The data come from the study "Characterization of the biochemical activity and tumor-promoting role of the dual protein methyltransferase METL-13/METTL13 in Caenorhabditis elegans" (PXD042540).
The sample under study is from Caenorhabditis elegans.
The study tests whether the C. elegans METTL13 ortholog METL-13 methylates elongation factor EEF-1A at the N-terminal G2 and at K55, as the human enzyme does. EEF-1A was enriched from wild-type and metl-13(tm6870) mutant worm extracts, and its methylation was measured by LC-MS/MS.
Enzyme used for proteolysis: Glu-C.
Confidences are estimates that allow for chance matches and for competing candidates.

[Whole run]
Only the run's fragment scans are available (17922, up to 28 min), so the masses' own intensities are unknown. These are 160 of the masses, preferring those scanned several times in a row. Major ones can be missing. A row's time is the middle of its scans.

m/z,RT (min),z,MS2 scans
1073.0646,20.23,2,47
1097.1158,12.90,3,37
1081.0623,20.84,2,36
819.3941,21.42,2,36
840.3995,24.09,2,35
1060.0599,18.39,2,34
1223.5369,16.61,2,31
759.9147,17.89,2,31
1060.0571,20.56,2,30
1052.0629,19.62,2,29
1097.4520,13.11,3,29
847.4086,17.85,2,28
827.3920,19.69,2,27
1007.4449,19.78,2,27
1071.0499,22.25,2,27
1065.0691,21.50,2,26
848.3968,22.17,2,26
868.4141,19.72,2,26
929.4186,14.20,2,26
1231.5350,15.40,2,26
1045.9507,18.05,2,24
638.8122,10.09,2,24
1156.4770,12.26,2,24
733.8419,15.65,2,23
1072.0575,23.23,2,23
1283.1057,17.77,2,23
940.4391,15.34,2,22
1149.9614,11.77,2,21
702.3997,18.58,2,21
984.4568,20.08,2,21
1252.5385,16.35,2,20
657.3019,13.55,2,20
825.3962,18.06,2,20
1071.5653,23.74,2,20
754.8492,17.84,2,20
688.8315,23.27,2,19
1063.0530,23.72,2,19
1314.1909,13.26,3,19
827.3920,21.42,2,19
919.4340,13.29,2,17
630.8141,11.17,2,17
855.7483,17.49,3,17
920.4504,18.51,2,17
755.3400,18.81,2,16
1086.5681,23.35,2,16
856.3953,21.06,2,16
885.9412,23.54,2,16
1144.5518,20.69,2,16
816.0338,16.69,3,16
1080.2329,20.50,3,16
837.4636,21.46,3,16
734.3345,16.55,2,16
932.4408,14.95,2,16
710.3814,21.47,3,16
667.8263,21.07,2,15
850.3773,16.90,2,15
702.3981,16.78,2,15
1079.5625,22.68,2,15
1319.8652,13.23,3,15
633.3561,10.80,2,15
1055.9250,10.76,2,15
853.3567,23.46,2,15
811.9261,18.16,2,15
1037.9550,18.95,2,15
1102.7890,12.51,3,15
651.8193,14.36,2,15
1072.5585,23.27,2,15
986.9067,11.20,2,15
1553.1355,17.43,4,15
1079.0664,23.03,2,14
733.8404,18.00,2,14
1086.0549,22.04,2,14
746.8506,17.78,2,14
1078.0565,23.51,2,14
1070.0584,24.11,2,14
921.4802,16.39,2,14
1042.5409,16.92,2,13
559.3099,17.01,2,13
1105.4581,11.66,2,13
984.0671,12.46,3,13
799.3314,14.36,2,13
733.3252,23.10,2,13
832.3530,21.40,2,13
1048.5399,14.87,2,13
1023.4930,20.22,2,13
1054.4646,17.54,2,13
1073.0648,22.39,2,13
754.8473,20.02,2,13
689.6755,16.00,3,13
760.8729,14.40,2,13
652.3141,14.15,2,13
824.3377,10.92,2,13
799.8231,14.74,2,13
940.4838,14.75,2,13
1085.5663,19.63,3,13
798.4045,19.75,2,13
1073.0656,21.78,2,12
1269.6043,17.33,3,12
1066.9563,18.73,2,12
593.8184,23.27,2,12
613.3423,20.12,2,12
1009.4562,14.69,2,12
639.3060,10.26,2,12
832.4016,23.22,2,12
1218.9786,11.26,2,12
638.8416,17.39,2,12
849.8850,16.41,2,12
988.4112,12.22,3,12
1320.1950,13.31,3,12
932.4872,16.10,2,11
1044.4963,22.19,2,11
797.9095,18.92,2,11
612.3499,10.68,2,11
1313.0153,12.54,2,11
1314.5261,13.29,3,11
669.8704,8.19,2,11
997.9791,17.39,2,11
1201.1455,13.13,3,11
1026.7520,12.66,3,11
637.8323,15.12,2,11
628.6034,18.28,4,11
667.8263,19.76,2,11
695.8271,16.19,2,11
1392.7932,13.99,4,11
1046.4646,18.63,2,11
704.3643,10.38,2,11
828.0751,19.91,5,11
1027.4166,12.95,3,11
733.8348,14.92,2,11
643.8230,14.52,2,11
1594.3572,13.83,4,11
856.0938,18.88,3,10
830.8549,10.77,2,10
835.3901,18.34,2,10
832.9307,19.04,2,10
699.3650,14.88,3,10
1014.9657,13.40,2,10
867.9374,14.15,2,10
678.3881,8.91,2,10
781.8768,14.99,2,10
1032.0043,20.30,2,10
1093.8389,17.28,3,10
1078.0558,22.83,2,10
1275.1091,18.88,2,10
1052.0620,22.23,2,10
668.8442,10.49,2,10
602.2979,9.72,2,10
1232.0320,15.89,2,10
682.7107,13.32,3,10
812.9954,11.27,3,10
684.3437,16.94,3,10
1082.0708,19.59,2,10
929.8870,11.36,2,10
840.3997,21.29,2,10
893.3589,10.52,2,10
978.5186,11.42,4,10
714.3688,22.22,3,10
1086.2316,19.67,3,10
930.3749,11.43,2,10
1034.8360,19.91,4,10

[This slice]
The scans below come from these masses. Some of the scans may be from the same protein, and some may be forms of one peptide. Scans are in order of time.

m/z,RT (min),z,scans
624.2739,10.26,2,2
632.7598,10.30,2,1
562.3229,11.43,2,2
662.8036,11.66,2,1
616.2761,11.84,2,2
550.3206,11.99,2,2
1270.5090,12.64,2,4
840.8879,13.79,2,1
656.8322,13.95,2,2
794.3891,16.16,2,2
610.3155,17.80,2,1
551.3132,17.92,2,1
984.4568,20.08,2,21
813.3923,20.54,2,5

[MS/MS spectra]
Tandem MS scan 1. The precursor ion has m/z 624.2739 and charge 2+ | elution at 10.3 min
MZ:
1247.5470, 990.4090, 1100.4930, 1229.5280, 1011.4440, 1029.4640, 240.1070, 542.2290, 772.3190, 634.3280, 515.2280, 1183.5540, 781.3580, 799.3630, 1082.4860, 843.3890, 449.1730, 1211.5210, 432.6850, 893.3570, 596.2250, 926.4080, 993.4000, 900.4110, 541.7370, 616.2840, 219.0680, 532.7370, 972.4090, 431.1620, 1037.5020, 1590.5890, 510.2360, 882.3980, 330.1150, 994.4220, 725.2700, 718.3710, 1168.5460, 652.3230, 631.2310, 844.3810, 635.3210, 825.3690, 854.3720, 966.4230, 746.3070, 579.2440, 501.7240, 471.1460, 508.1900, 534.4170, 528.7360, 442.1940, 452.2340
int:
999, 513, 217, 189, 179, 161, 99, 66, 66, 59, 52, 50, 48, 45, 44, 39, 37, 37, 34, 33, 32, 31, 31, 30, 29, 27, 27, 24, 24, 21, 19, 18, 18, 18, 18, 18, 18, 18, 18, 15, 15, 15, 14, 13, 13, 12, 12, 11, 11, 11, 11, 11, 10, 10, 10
Top hit: EKPPAEM[Oxidation]TEAE
Certainty: very high, 99%
Other candidates: nothing close
From: Troponin T (mup-2, Q27371)
Annotation: y5 = 596.2250, y6 = 725.2700, y8 = 893.3570, y9 = 990.4090, b6 = 652.3230, b7 = 799.3630, b8 = 900.4110, b9 = 1029.4640, b9²⁺ = 515.2280, b10 = 1100.4930, y9-CH4SO = 926.4080, y9-H2O = 972.4090, b6-H2O = 634.3280, b7-H2O = 781.3580, b8-H2O = 882.3980, b8-NH3²⁺ = 442.1940, b9-H2O = 1011.4440, b10-H2O = 1082.4860, b10-H2O²⁺ = 541.7370, b10-NH3²⁺ = 542.2290, parent = 1247.5470, int(AEM[Oxidation]T) = 449.1730

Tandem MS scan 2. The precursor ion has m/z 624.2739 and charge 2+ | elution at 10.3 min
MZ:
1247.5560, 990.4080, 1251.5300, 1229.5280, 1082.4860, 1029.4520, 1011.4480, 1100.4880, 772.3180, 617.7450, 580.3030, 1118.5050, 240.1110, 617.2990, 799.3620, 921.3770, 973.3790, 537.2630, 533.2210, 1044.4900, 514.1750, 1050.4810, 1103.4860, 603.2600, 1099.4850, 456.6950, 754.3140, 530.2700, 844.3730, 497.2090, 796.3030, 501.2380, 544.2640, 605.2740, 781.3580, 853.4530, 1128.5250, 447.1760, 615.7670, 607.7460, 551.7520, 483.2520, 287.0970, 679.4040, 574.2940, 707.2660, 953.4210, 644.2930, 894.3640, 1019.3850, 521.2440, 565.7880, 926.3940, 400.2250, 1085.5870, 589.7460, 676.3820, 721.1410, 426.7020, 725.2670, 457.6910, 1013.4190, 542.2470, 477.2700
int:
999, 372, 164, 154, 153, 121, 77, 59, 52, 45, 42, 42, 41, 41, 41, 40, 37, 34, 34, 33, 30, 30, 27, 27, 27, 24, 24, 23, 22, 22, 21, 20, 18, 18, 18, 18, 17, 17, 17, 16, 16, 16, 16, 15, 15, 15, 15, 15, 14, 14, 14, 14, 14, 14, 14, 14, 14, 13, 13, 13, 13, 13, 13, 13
The same precursor as scan 1 and at about the same time. The peaks in common include scan 1's b7, b9, b10, y6 and y9.
Top hit: EKPPAEM[Oxidation]TEAE
Certainty: very high, 99%
Other candidates: nothing close
From: Troponin T (mup-2, Q27371)
Annotation: y6 = 725.2670, y7 = 796.3030, y9 = 990.4080, y10 = 1118.5050, b7 = 799.3620, b9 = 1029.4520, b10 = 1100.4880, b7-H2O = 781.3580, b9-H2O = 1011.4480, b10-H2O = 1082.4860, parent-NH3²⁺ = 615.7670

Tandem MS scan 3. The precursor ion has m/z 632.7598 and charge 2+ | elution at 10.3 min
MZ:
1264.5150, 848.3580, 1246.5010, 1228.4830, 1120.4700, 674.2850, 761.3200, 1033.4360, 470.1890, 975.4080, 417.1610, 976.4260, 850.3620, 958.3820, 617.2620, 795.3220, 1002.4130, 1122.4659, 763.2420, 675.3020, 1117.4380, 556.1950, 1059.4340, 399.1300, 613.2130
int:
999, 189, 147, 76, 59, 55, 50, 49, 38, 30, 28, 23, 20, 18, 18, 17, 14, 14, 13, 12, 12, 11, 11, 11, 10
Top hit: SGSGQSSGFGQHE
Certainty: very high, 99%
Other candidates: nothing close
From: Filaggrin-2 (FLG2, Q5D862, Homo sapiens), a common contaminant
Annotation: y5 = 617.2620, y6 = 674.2850, y7 = 761.3200, y8 = 848.3580, y9 = 976.4260, y10 = 1033.4360, y11 = 1120.4700, b9 = 795.3220, parent = 1264.5150

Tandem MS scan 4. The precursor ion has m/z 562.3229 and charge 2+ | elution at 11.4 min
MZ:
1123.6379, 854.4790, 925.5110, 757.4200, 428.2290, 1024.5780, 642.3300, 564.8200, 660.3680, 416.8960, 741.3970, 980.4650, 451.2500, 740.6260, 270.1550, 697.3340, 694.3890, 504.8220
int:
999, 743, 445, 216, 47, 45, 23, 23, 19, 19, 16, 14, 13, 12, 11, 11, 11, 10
Top hit: VVAPPEVKER
Certainty: very high, 99%
Other candidates: nothing close
From: Troponin T (mup-2, Q27371)
Annotation: y5 = 660.3680, y6 = 757.4200, y7 = 854.4790, y8 = 925.5110, y9 = 1024.5780

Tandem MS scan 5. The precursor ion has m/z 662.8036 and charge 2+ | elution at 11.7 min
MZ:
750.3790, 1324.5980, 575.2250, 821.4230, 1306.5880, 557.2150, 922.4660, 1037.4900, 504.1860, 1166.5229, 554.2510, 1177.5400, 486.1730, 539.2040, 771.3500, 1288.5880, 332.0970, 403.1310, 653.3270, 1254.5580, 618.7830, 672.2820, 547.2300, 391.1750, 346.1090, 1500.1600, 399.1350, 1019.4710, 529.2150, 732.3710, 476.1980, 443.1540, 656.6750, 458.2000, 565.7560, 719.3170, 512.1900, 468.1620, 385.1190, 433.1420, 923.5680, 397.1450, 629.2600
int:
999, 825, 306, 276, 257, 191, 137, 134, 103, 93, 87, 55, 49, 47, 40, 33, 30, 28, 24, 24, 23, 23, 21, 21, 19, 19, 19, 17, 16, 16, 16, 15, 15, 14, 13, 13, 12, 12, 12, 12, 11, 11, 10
Top hit: ASEDTAPVYSRE
Certainty: very high, 99%
Other candidates: nothing close
From: Armadillo-type protein (CELE_Y38E10A.22, H2KMK6)
Annotation: y4 = 554.2510, y5 = 653.3270, y6 = 750.3790, y7 = 821.4230, y8 = 922.4660, y9 = 1037.4900, y10 = 1166.5229, b5 = 504.1860, b6 = 575.2250, b7 = 672.2820, b8 = 771.3500, b11 = 1177.5400, y6-H2O = 732.3710, y9-H2O = 1019.4710, y11-NH3²⁺ = 618.7830, b6-H2O = 557.2150, a5 = 476.1980, parent = 1324.5980

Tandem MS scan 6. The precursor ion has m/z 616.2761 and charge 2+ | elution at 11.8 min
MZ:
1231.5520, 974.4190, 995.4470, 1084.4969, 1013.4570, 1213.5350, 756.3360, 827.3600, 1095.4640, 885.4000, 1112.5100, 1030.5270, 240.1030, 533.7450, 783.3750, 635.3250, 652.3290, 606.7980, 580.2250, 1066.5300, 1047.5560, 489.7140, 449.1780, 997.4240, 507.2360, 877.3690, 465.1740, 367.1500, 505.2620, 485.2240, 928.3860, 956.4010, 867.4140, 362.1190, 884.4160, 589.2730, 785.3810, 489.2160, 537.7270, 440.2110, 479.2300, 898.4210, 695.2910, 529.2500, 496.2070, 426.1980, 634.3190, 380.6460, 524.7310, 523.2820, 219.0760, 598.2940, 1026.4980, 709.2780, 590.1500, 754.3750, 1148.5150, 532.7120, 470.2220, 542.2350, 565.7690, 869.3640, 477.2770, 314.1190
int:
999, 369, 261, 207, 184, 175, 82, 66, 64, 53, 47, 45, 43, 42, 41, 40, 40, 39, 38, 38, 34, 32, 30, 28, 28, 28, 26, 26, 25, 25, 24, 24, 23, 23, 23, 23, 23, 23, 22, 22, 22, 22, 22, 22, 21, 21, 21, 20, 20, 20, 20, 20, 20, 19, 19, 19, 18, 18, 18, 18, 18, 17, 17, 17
Against scan 1, this peptide measures about 16.00 Da lighter. Recurring here: scan 1's b6. Moved by the same mass, divided by the ion's charge: that scan's b7 to 783.3750, b8 to 884.4160, b9 to 1013.4570, b9²⁺ to 507.2360, b10 to 1084.4969.
Top hit: EKPPAEMTEAE
Certainty: very high, 99%
Other candidates: nothing close
From: Troponin T (mup-2, Q27371)
Annotation: y5 = 580.2250, y6 = 709.2780, y8 = 877.3690, y9 = 974.4190, b5 = 523.2820, b6 = 652.3290, b7 = 783.3750, b8 = 884.4160, b9 = 1013.4570, b9²⁺ = 507.2360, b10 = 1084.4969, y9-H2O = 956.4010, b6-H2O = 634.3190, b9-H2O = 995.4470, b10-H2O²⁺ = 533.7450, parent = 1231.5520

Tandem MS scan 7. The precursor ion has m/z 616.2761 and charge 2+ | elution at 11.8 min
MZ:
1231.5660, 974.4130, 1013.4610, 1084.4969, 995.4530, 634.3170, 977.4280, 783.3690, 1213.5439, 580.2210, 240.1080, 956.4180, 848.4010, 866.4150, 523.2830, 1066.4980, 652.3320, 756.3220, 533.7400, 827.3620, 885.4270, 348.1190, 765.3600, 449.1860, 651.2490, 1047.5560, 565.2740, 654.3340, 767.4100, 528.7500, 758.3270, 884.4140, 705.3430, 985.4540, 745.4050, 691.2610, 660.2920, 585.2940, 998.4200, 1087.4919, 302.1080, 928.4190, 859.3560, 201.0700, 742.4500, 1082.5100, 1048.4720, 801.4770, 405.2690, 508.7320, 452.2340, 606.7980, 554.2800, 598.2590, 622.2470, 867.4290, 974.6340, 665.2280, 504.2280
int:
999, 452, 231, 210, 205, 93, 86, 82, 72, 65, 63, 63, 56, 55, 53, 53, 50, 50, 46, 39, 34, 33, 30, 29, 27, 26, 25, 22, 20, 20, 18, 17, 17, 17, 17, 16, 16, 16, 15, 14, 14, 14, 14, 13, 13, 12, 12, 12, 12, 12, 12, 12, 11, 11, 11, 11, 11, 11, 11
Same precursor as scan 6 and at about the same time. The peaks in common include that scan's b5, b6, b7, b8, b9, b10, y5 and y9.
Top hit: EKPPAEMTEAE
Certainty: very high, 99%
Other candidates: nothing close
From: Troponin T (mup-2, Q27371)
Annotation: y4 = 449.1860, y5 = 580.2210, y9 = 974.4130, b5 = 523.2830, b6 = 652.3320, b7 = 783.3690, b8 = 884.4140, b9 = 1013.4610, b10 = 1084.4969, y6-H2O = 691.2610, y8-H2O = 859.3560, b6-H2O = 634.3170, b7-H2O = 765.3600, b8-H2O = 866.4150, b9-H2O = 995.4530, b10-H2O = 1066.4980, b10-H2O²⁺ = 533.7400

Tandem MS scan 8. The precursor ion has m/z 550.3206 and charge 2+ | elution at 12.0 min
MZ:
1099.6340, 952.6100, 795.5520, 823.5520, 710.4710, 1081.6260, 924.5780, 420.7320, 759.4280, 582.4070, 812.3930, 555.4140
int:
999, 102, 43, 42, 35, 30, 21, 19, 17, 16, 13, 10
Top hit: LARKIQIEE
Certainty: very high, 99%
Other candidates: nothing close
From: Armadillo-type protein (CELE_Y38E10A.22, H2KMK6)
Annotation: y6 = 759.4280, b5 = 582.4070, b6 = 710.4710, b7 = 823.5520, b8 = 952.6100

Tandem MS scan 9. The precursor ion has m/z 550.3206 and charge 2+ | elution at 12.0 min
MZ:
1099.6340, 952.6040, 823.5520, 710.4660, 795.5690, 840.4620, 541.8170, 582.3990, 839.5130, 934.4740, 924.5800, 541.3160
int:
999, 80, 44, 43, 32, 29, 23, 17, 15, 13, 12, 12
The same precursor as scan 8 and at about the same time. The peaks in common include that scan's b5, b6, b7 and b8.
Top hit: LARKIQIEE
Certainty: high, 85%
Other candidates: nothing close
From: Armadillo-type protein (CELE_Y38E10A.22, H2KMK6)
Annotation: b5 = 582.3990, b6 = 710.4660, b7 = 823.5520, b8 = 952.6040, parent-H2O²⁺ = 541.3160, parent-NH3²⁺ = 541.8170

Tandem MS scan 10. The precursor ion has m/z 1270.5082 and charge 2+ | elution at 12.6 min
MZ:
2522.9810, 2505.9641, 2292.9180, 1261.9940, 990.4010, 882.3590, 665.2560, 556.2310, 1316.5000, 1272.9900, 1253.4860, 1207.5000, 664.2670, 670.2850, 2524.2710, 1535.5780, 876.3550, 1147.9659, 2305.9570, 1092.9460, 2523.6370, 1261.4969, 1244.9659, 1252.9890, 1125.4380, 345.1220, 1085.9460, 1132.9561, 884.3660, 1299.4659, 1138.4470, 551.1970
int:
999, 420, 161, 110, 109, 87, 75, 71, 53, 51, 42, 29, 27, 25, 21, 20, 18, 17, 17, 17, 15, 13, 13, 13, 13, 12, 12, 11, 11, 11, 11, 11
Top hit: no confident match

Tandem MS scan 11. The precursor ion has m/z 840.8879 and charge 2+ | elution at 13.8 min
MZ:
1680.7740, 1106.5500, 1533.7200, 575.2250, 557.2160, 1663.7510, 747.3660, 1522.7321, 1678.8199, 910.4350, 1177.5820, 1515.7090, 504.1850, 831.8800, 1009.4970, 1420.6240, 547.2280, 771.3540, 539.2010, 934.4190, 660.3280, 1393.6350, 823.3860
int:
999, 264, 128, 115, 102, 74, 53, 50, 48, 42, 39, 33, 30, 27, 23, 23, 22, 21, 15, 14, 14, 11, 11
Relative to scan 5, this peptide measures about 356.17 Da heavier. Shared peaks include scan 5's b5, b6 and b8. Shifted by that mass: scan 5's b11 to 1533.7200 (b14 here), y4 to 910.4350 (y7 here), y5 to 1009.4970 (y8 here), y6 to 1106.5500 (y9 here), y7 to 1177.5820 (y10 here).
Top hit: ASEDTAPVYSRENLE
Certainty: very high, 99%
Other candidates: nothing close
From: Armadillo-type protein (CELE_Y38E10A.22, H2KMK6)
Annotation: y5 = 660.3280, y6 = 747.3660, y7 = 910.4350, y8 = 1009.4970, y9 = 1106.5500, y10 = 1177.5820, y12 = 1393.6350, y13 = 1522.7321, b5 = 504.1850, b6 = 575.2250, b8 = 771.3540, b9 = 934.4190, b13 = 1420.6240, b14 = 1533.7200, b6-H2O = 557.2160, b14-H2O = 1515.7090, parent-H2O²⁺ = 831.8800, parent = 1680.7740

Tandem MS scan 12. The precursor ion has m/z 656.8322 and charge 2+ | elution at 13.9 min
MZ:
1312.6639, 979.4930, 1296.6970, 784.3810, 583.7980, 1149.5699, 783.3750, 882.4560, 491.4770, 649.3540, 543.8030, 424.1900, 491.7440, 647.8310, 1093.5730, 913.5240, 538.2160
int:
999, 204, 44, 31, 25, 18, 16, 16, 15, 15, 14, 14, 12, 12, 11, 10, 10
Top hit: YGLPVQVRDHE
Certainty: high, 90%
Other candidates: nothing close
From: Pre-mRNA-splicing factor RBM22 (rbm-22, Q22412)
Annotation: y6 = 783.3750, y7 = 882.4560, y8 = 979.4930, b8 = 913.5240, parent-H2O²⁺ = 647.8310, parent = 1312.6639

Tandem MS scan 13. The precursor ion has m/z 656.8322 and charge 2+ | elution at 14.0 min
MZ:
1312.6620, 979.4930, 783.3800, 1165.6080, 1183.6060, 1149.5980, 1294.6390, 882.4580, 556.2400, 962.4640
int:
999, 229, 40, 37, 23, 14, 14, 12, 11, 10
Same precursor as scan 12 and at about the same time. The peaks in common include scan 12's y6, y7 and y8.
Top hit: YGLPVQVRDHE
Certainty: very high, 99%
Other candidates: nothing close
From: Pre-mRNA-splicing factor RBM22 (rbm-22, Q22412)
Annotation: y4 = 556.2400, y6 = 783.3800, y7 = 882.4580, y8 = 979.4930, y10 = 1149.5980, b10 = 1165.6080, y8-NH3 = 962.4640, parent = 1312.6620

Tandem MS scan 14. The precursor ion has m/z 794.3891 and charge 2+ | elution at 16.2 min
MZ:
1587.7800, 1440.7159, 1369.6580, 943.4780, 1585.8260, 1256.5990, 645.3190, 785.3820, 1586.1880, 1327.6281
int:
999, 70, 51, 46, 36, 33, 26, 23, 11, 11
Top hit: [Acetyl]-SKKVDDLDPSELAE
Certainty: high, 85%
Other candidates: nothing close
From: Similarity (CELE_Y110A7A.15, H2KZ41)
Annotation: y6 = 645.3190, b8 = 943.4780, b11 = 1256.5990, b12 = 1369.6580, b13 = 1440.7159, parent-H2O²⁺ = 785.3820, parent = 1587.7800

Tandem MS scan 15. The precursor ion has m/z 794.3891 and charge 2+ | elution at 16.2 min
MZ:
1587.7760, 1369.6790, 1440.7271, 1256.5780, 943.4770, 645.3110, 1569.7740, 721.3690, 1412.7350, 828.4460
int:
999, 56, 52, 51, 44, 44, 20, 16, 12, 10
The same precursor as scan 14 and at about the same time. The peaks in common include that scan's b8, b12, b13 and y6.
Top hit: [Acetyl]-SKKVDDLDPSELAE
Certainty: high, 85%
Other candidates: nothing close
From: Similarity (CELE_Y110A7A.15, H2KZ41)
Annotation: y6 = 645.3110, b7 = 828.4460, b8 = 943.4770, b12 = 1369.6790, b13 = 1440.7271, y13-NH3²⁺ = 721.3690, a13 = 1412.7350, parent = 1587.7760

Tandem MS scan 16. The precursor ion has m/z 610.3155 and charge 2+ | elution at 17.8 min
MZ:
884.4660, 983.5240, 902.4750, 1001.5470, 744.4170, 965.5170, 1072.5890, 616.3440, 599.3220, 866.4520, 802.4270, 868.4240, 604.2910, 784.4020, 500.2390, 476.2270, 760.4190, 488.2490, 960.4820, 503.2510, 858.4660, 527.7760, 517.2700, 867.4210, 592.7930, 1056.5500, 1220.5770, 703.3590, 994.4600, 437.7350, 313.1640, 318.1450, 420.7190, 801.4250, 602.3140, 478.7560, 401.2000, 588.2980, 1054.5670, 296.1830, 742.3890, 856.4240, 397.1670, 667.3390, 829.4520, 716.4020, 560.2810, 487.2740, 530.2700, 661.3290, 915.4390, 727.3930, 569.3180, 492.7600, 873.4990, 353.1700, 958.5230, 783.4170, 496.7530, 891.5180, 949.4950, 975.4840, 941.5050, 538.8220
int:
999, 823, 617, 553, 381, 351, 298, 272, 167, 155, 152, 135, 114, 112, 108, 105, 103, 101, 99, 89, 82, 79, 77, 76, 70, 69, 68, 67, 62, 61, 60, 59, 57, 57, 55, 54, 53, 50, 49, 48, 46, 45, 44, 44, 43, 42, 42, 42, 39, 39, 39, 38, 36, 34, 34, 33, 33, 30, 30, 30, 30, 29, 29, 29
Top hit: QIAGFVQGTVAE
Certainty: high, 95%
Other candidates: nothing close
From: protein-synthesizing GTPase (eif-2gamma, Q95XR0)
Annotation: y5 = 476.2270, y6 = 604.2910, y7 = 703.3590, b5 = 517.2700, b6 = 616.3440, b7 = 744.4170, b8 = 801.4250, b9 = 902.4750, b10 = 1001.5470, b11 = 1072.5890, y4-H2O = 401.2000, y10-H2O = 960.4820, b6-NH3 = 599.3220, b8-H2O = 783.4170, b8-NH3 = 784.4020, b9-H2O = 884.4660, b10-H2O = 983.5240, b11-H2O = 1054.5670

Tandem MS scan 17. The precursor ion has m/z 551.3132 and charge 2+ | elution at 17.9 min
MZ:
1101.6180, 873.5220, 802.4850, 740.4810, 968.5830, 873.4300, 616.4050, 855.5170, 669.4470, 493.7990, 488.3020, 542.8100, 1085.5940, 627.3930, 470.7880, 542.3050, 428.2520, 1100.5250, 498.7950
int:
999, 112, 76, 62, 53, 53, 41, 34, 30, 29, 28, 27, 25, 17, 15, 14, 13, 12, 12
Top hit: DIAWKKLLD
Certainty: very high, 99%
Other candidates: nothing close
From: Armadillo-type protein (CELE_Y38E10A.22, H2KMK6)
Annotation: y4 = 488.3020, y5 = 616.4050, y6 = 802.4850, y7 = 873.5220, y8²⁺ = 493.7990, b7 = 855.5170, b7²⁺ = 428.2520, b8 = 968.5830, parent-H2O²⁺ = 542.3050, parent-NH3²⁺ = 542.8100

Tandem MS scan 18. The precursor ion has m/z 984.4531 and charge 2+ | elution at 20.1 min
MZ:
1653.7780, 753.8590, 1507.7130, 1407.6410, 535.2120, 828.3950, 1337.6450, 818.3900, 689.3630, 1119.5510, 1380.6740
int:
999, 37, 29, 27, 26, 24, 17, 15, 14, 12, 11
Top hit: unidentified

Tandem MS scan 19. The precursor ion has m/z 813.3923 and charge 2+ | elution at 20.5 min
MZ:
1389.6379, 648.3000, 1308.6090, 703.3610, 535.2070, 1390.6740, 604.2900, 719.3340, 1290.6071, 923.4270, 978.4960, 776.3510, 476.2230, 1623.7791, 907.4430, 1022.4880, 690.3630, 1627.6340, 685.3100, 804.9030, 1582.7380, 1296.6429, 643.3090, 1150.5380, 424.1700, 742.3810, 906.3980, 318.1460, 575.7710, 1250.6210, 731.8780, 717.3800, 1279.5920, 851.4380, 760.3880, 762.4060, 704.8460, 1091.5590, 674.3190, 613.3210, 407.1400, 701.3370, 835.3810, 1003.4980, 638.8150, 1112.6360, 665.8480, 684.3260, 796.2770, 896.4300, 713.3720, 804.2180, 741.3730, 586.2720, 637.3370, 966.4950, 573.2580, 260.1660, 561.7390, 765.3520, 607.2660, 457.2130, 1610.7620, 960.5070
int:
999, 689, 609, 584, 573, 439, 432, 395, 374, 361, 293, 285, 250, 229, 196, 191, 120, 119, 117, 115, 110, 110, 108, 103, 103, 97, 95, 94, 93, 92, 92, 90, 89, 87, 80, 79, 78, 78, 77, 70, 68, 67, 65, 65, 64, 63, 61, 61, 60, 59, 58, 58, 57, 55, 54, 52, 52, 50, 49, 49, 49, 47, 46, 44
Relative to scan 16, this peptide measures about 406.15 Da heavier. Recurring here: scan 16's y5, y6 and y7. Shifted by that mass: that scan's b5 to 923.4270 (b8 here), b6 to 1022.4880 (b9 here), b9 to 1308.6090 (b12 here).
Top hit: NYEQIAGFVQGTVAE
Certainty: very high, 99%
Other candidates: nothing close
From: protein-synthesizing GTPase (eif-2gamma, Q95XR0)
Annotation: y5 = 476.2230, y6 = 604.2900, y7 = 703.3610, y9 = 907.4430, y10 = 978.4960, y11 = 1091.5590, b4 = 535.2070, b5 = 648.3000, b6 = 719.3340, b7 = 776.3510, b8 = 923.4270, b9 = 1022.4880, b10 = 1150.5380, b12 = 1308.6090, y6-H2O = 586.2720, b6-H2O = 701.3370, b8-NH3 = 906.3980, b12-H2O = 1290.6071, b13-NH3 = 1390.6740

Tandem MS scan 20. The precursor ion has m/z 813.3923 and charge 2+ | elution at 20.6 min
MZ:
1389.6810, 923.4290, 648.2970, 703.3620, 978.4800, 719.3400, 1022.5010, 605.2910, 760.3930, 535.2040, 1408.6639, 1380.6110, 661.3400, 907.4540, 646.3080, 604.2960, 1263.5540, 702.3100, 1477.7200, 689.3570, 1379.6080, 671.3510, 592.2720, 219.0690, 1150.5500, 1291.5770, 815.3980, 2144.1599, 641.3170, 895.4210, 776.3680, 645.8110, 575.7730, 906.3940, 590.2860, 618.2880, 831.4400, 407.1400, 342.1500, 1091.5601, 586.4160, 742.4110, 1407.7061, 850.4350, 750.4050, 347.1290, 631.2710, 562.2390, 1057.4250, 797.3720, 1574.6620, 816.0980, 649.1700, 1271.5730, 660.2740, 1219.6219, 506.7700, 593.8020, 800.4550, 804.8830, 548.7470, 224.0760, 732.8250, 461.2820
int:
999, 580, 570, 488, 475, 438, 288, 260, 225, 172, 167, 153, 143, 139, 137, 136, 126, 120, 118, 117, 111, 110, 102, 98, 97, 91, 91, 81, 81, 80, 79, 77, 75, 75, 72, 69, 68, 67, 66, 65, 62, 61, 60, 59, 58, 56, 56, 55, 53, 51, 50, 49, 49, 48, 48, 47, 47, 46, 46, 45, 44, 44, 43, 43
The same precursor as scan 19 and at about the same time. Recurring here: that scan's b8, b9, b10, y6, y7, y9, y10 and y11.
Top hit: NYEQIAGFVQGTVAE
Certainty: very high, 99%
Other candidates: nothing close
From: protein-synthesizing GTPase (eif-2gamma, Q95XR0)
Annotation: y6 = 604.2960, y7 = 703.3620, y8 = 850.4350, y9 = 907.4540, y10 = 978.4800, y11 = 1091.5601, y12 = 1219.6219, b5 = 648.2970, b6 = 719.3400, b7 = 776.3680, b8 = 923.4290, b9 = 1022.5010, b10 = 1150.5500, b13 = 1407.7061, b5-NH3 = 631.2710, b6-NH3 = 702.3100, b8-NH3 = 906.3940, b12-NH3 = 1291.5770, b13-H2O = 1389.6810, parent-NH3²⁺ = 804.8830

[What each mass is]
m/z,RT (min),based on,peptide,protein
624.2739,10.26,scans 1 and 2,EKPPAEM[Oxidation]TEAE,mup-2
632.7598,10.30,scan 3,SGSGQSSGFGQHE,"FLG2 of Homo sapiens, a contaminant"
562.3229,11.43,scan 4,VVAPPEVKER,mup-2
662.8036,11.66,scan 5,ASEDTAPVYSRE,Armadillo-type protein (H2KMK6)
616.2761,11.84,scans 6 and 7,EKPPAEMTEAE,mup-2
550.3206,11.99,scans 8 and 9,LARKIQIEE,Armadillo-type protein (H2KMK6)
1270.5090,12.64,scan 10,unassigned,-
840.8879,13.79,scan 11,ASEDTAPVYSRENLE,Armadillo-type protein (H2KMK6)
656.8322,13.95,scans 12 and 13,YGLPVQVRDHE,rbm-22
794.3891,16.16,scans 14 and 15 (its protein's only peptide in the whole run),[Acetyl]-SKKVDDLDPSELAE,Similarity (H2KZ41) (rests on one peptide)
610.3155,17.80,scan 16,QIAGFVQGTVAE,eif-2gamma
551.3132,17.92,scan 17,DIAWKKLLD,Armadillo-type protein (H2KMK6)
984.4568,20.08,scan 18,unassigned,-
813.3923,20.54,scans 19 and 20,NYEQIAGFVQGTVAE,eif-2gamma

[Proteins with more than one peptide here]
- Scans 1, 2, 4, 6 and 7: 2 peptides of Troponin T (mup-2, Q27371). These scans cover residues 38-47 and 54-64 of its 405 residues.
- Scans 5, 8, 9, 11 and 17: 4 peptides of Armadillo-type protein (CELE_Y38E10A.22, H2KMK6). These scans cover residues 7-15, 31-45 and 373-381 of its 428 residues.
- Scans 16, 19 and 20: 2 peptides of protein-synthesizing GTPase (eif-2gamma, Q95XR0). These scans cover residues 202-216 of its 469 residues.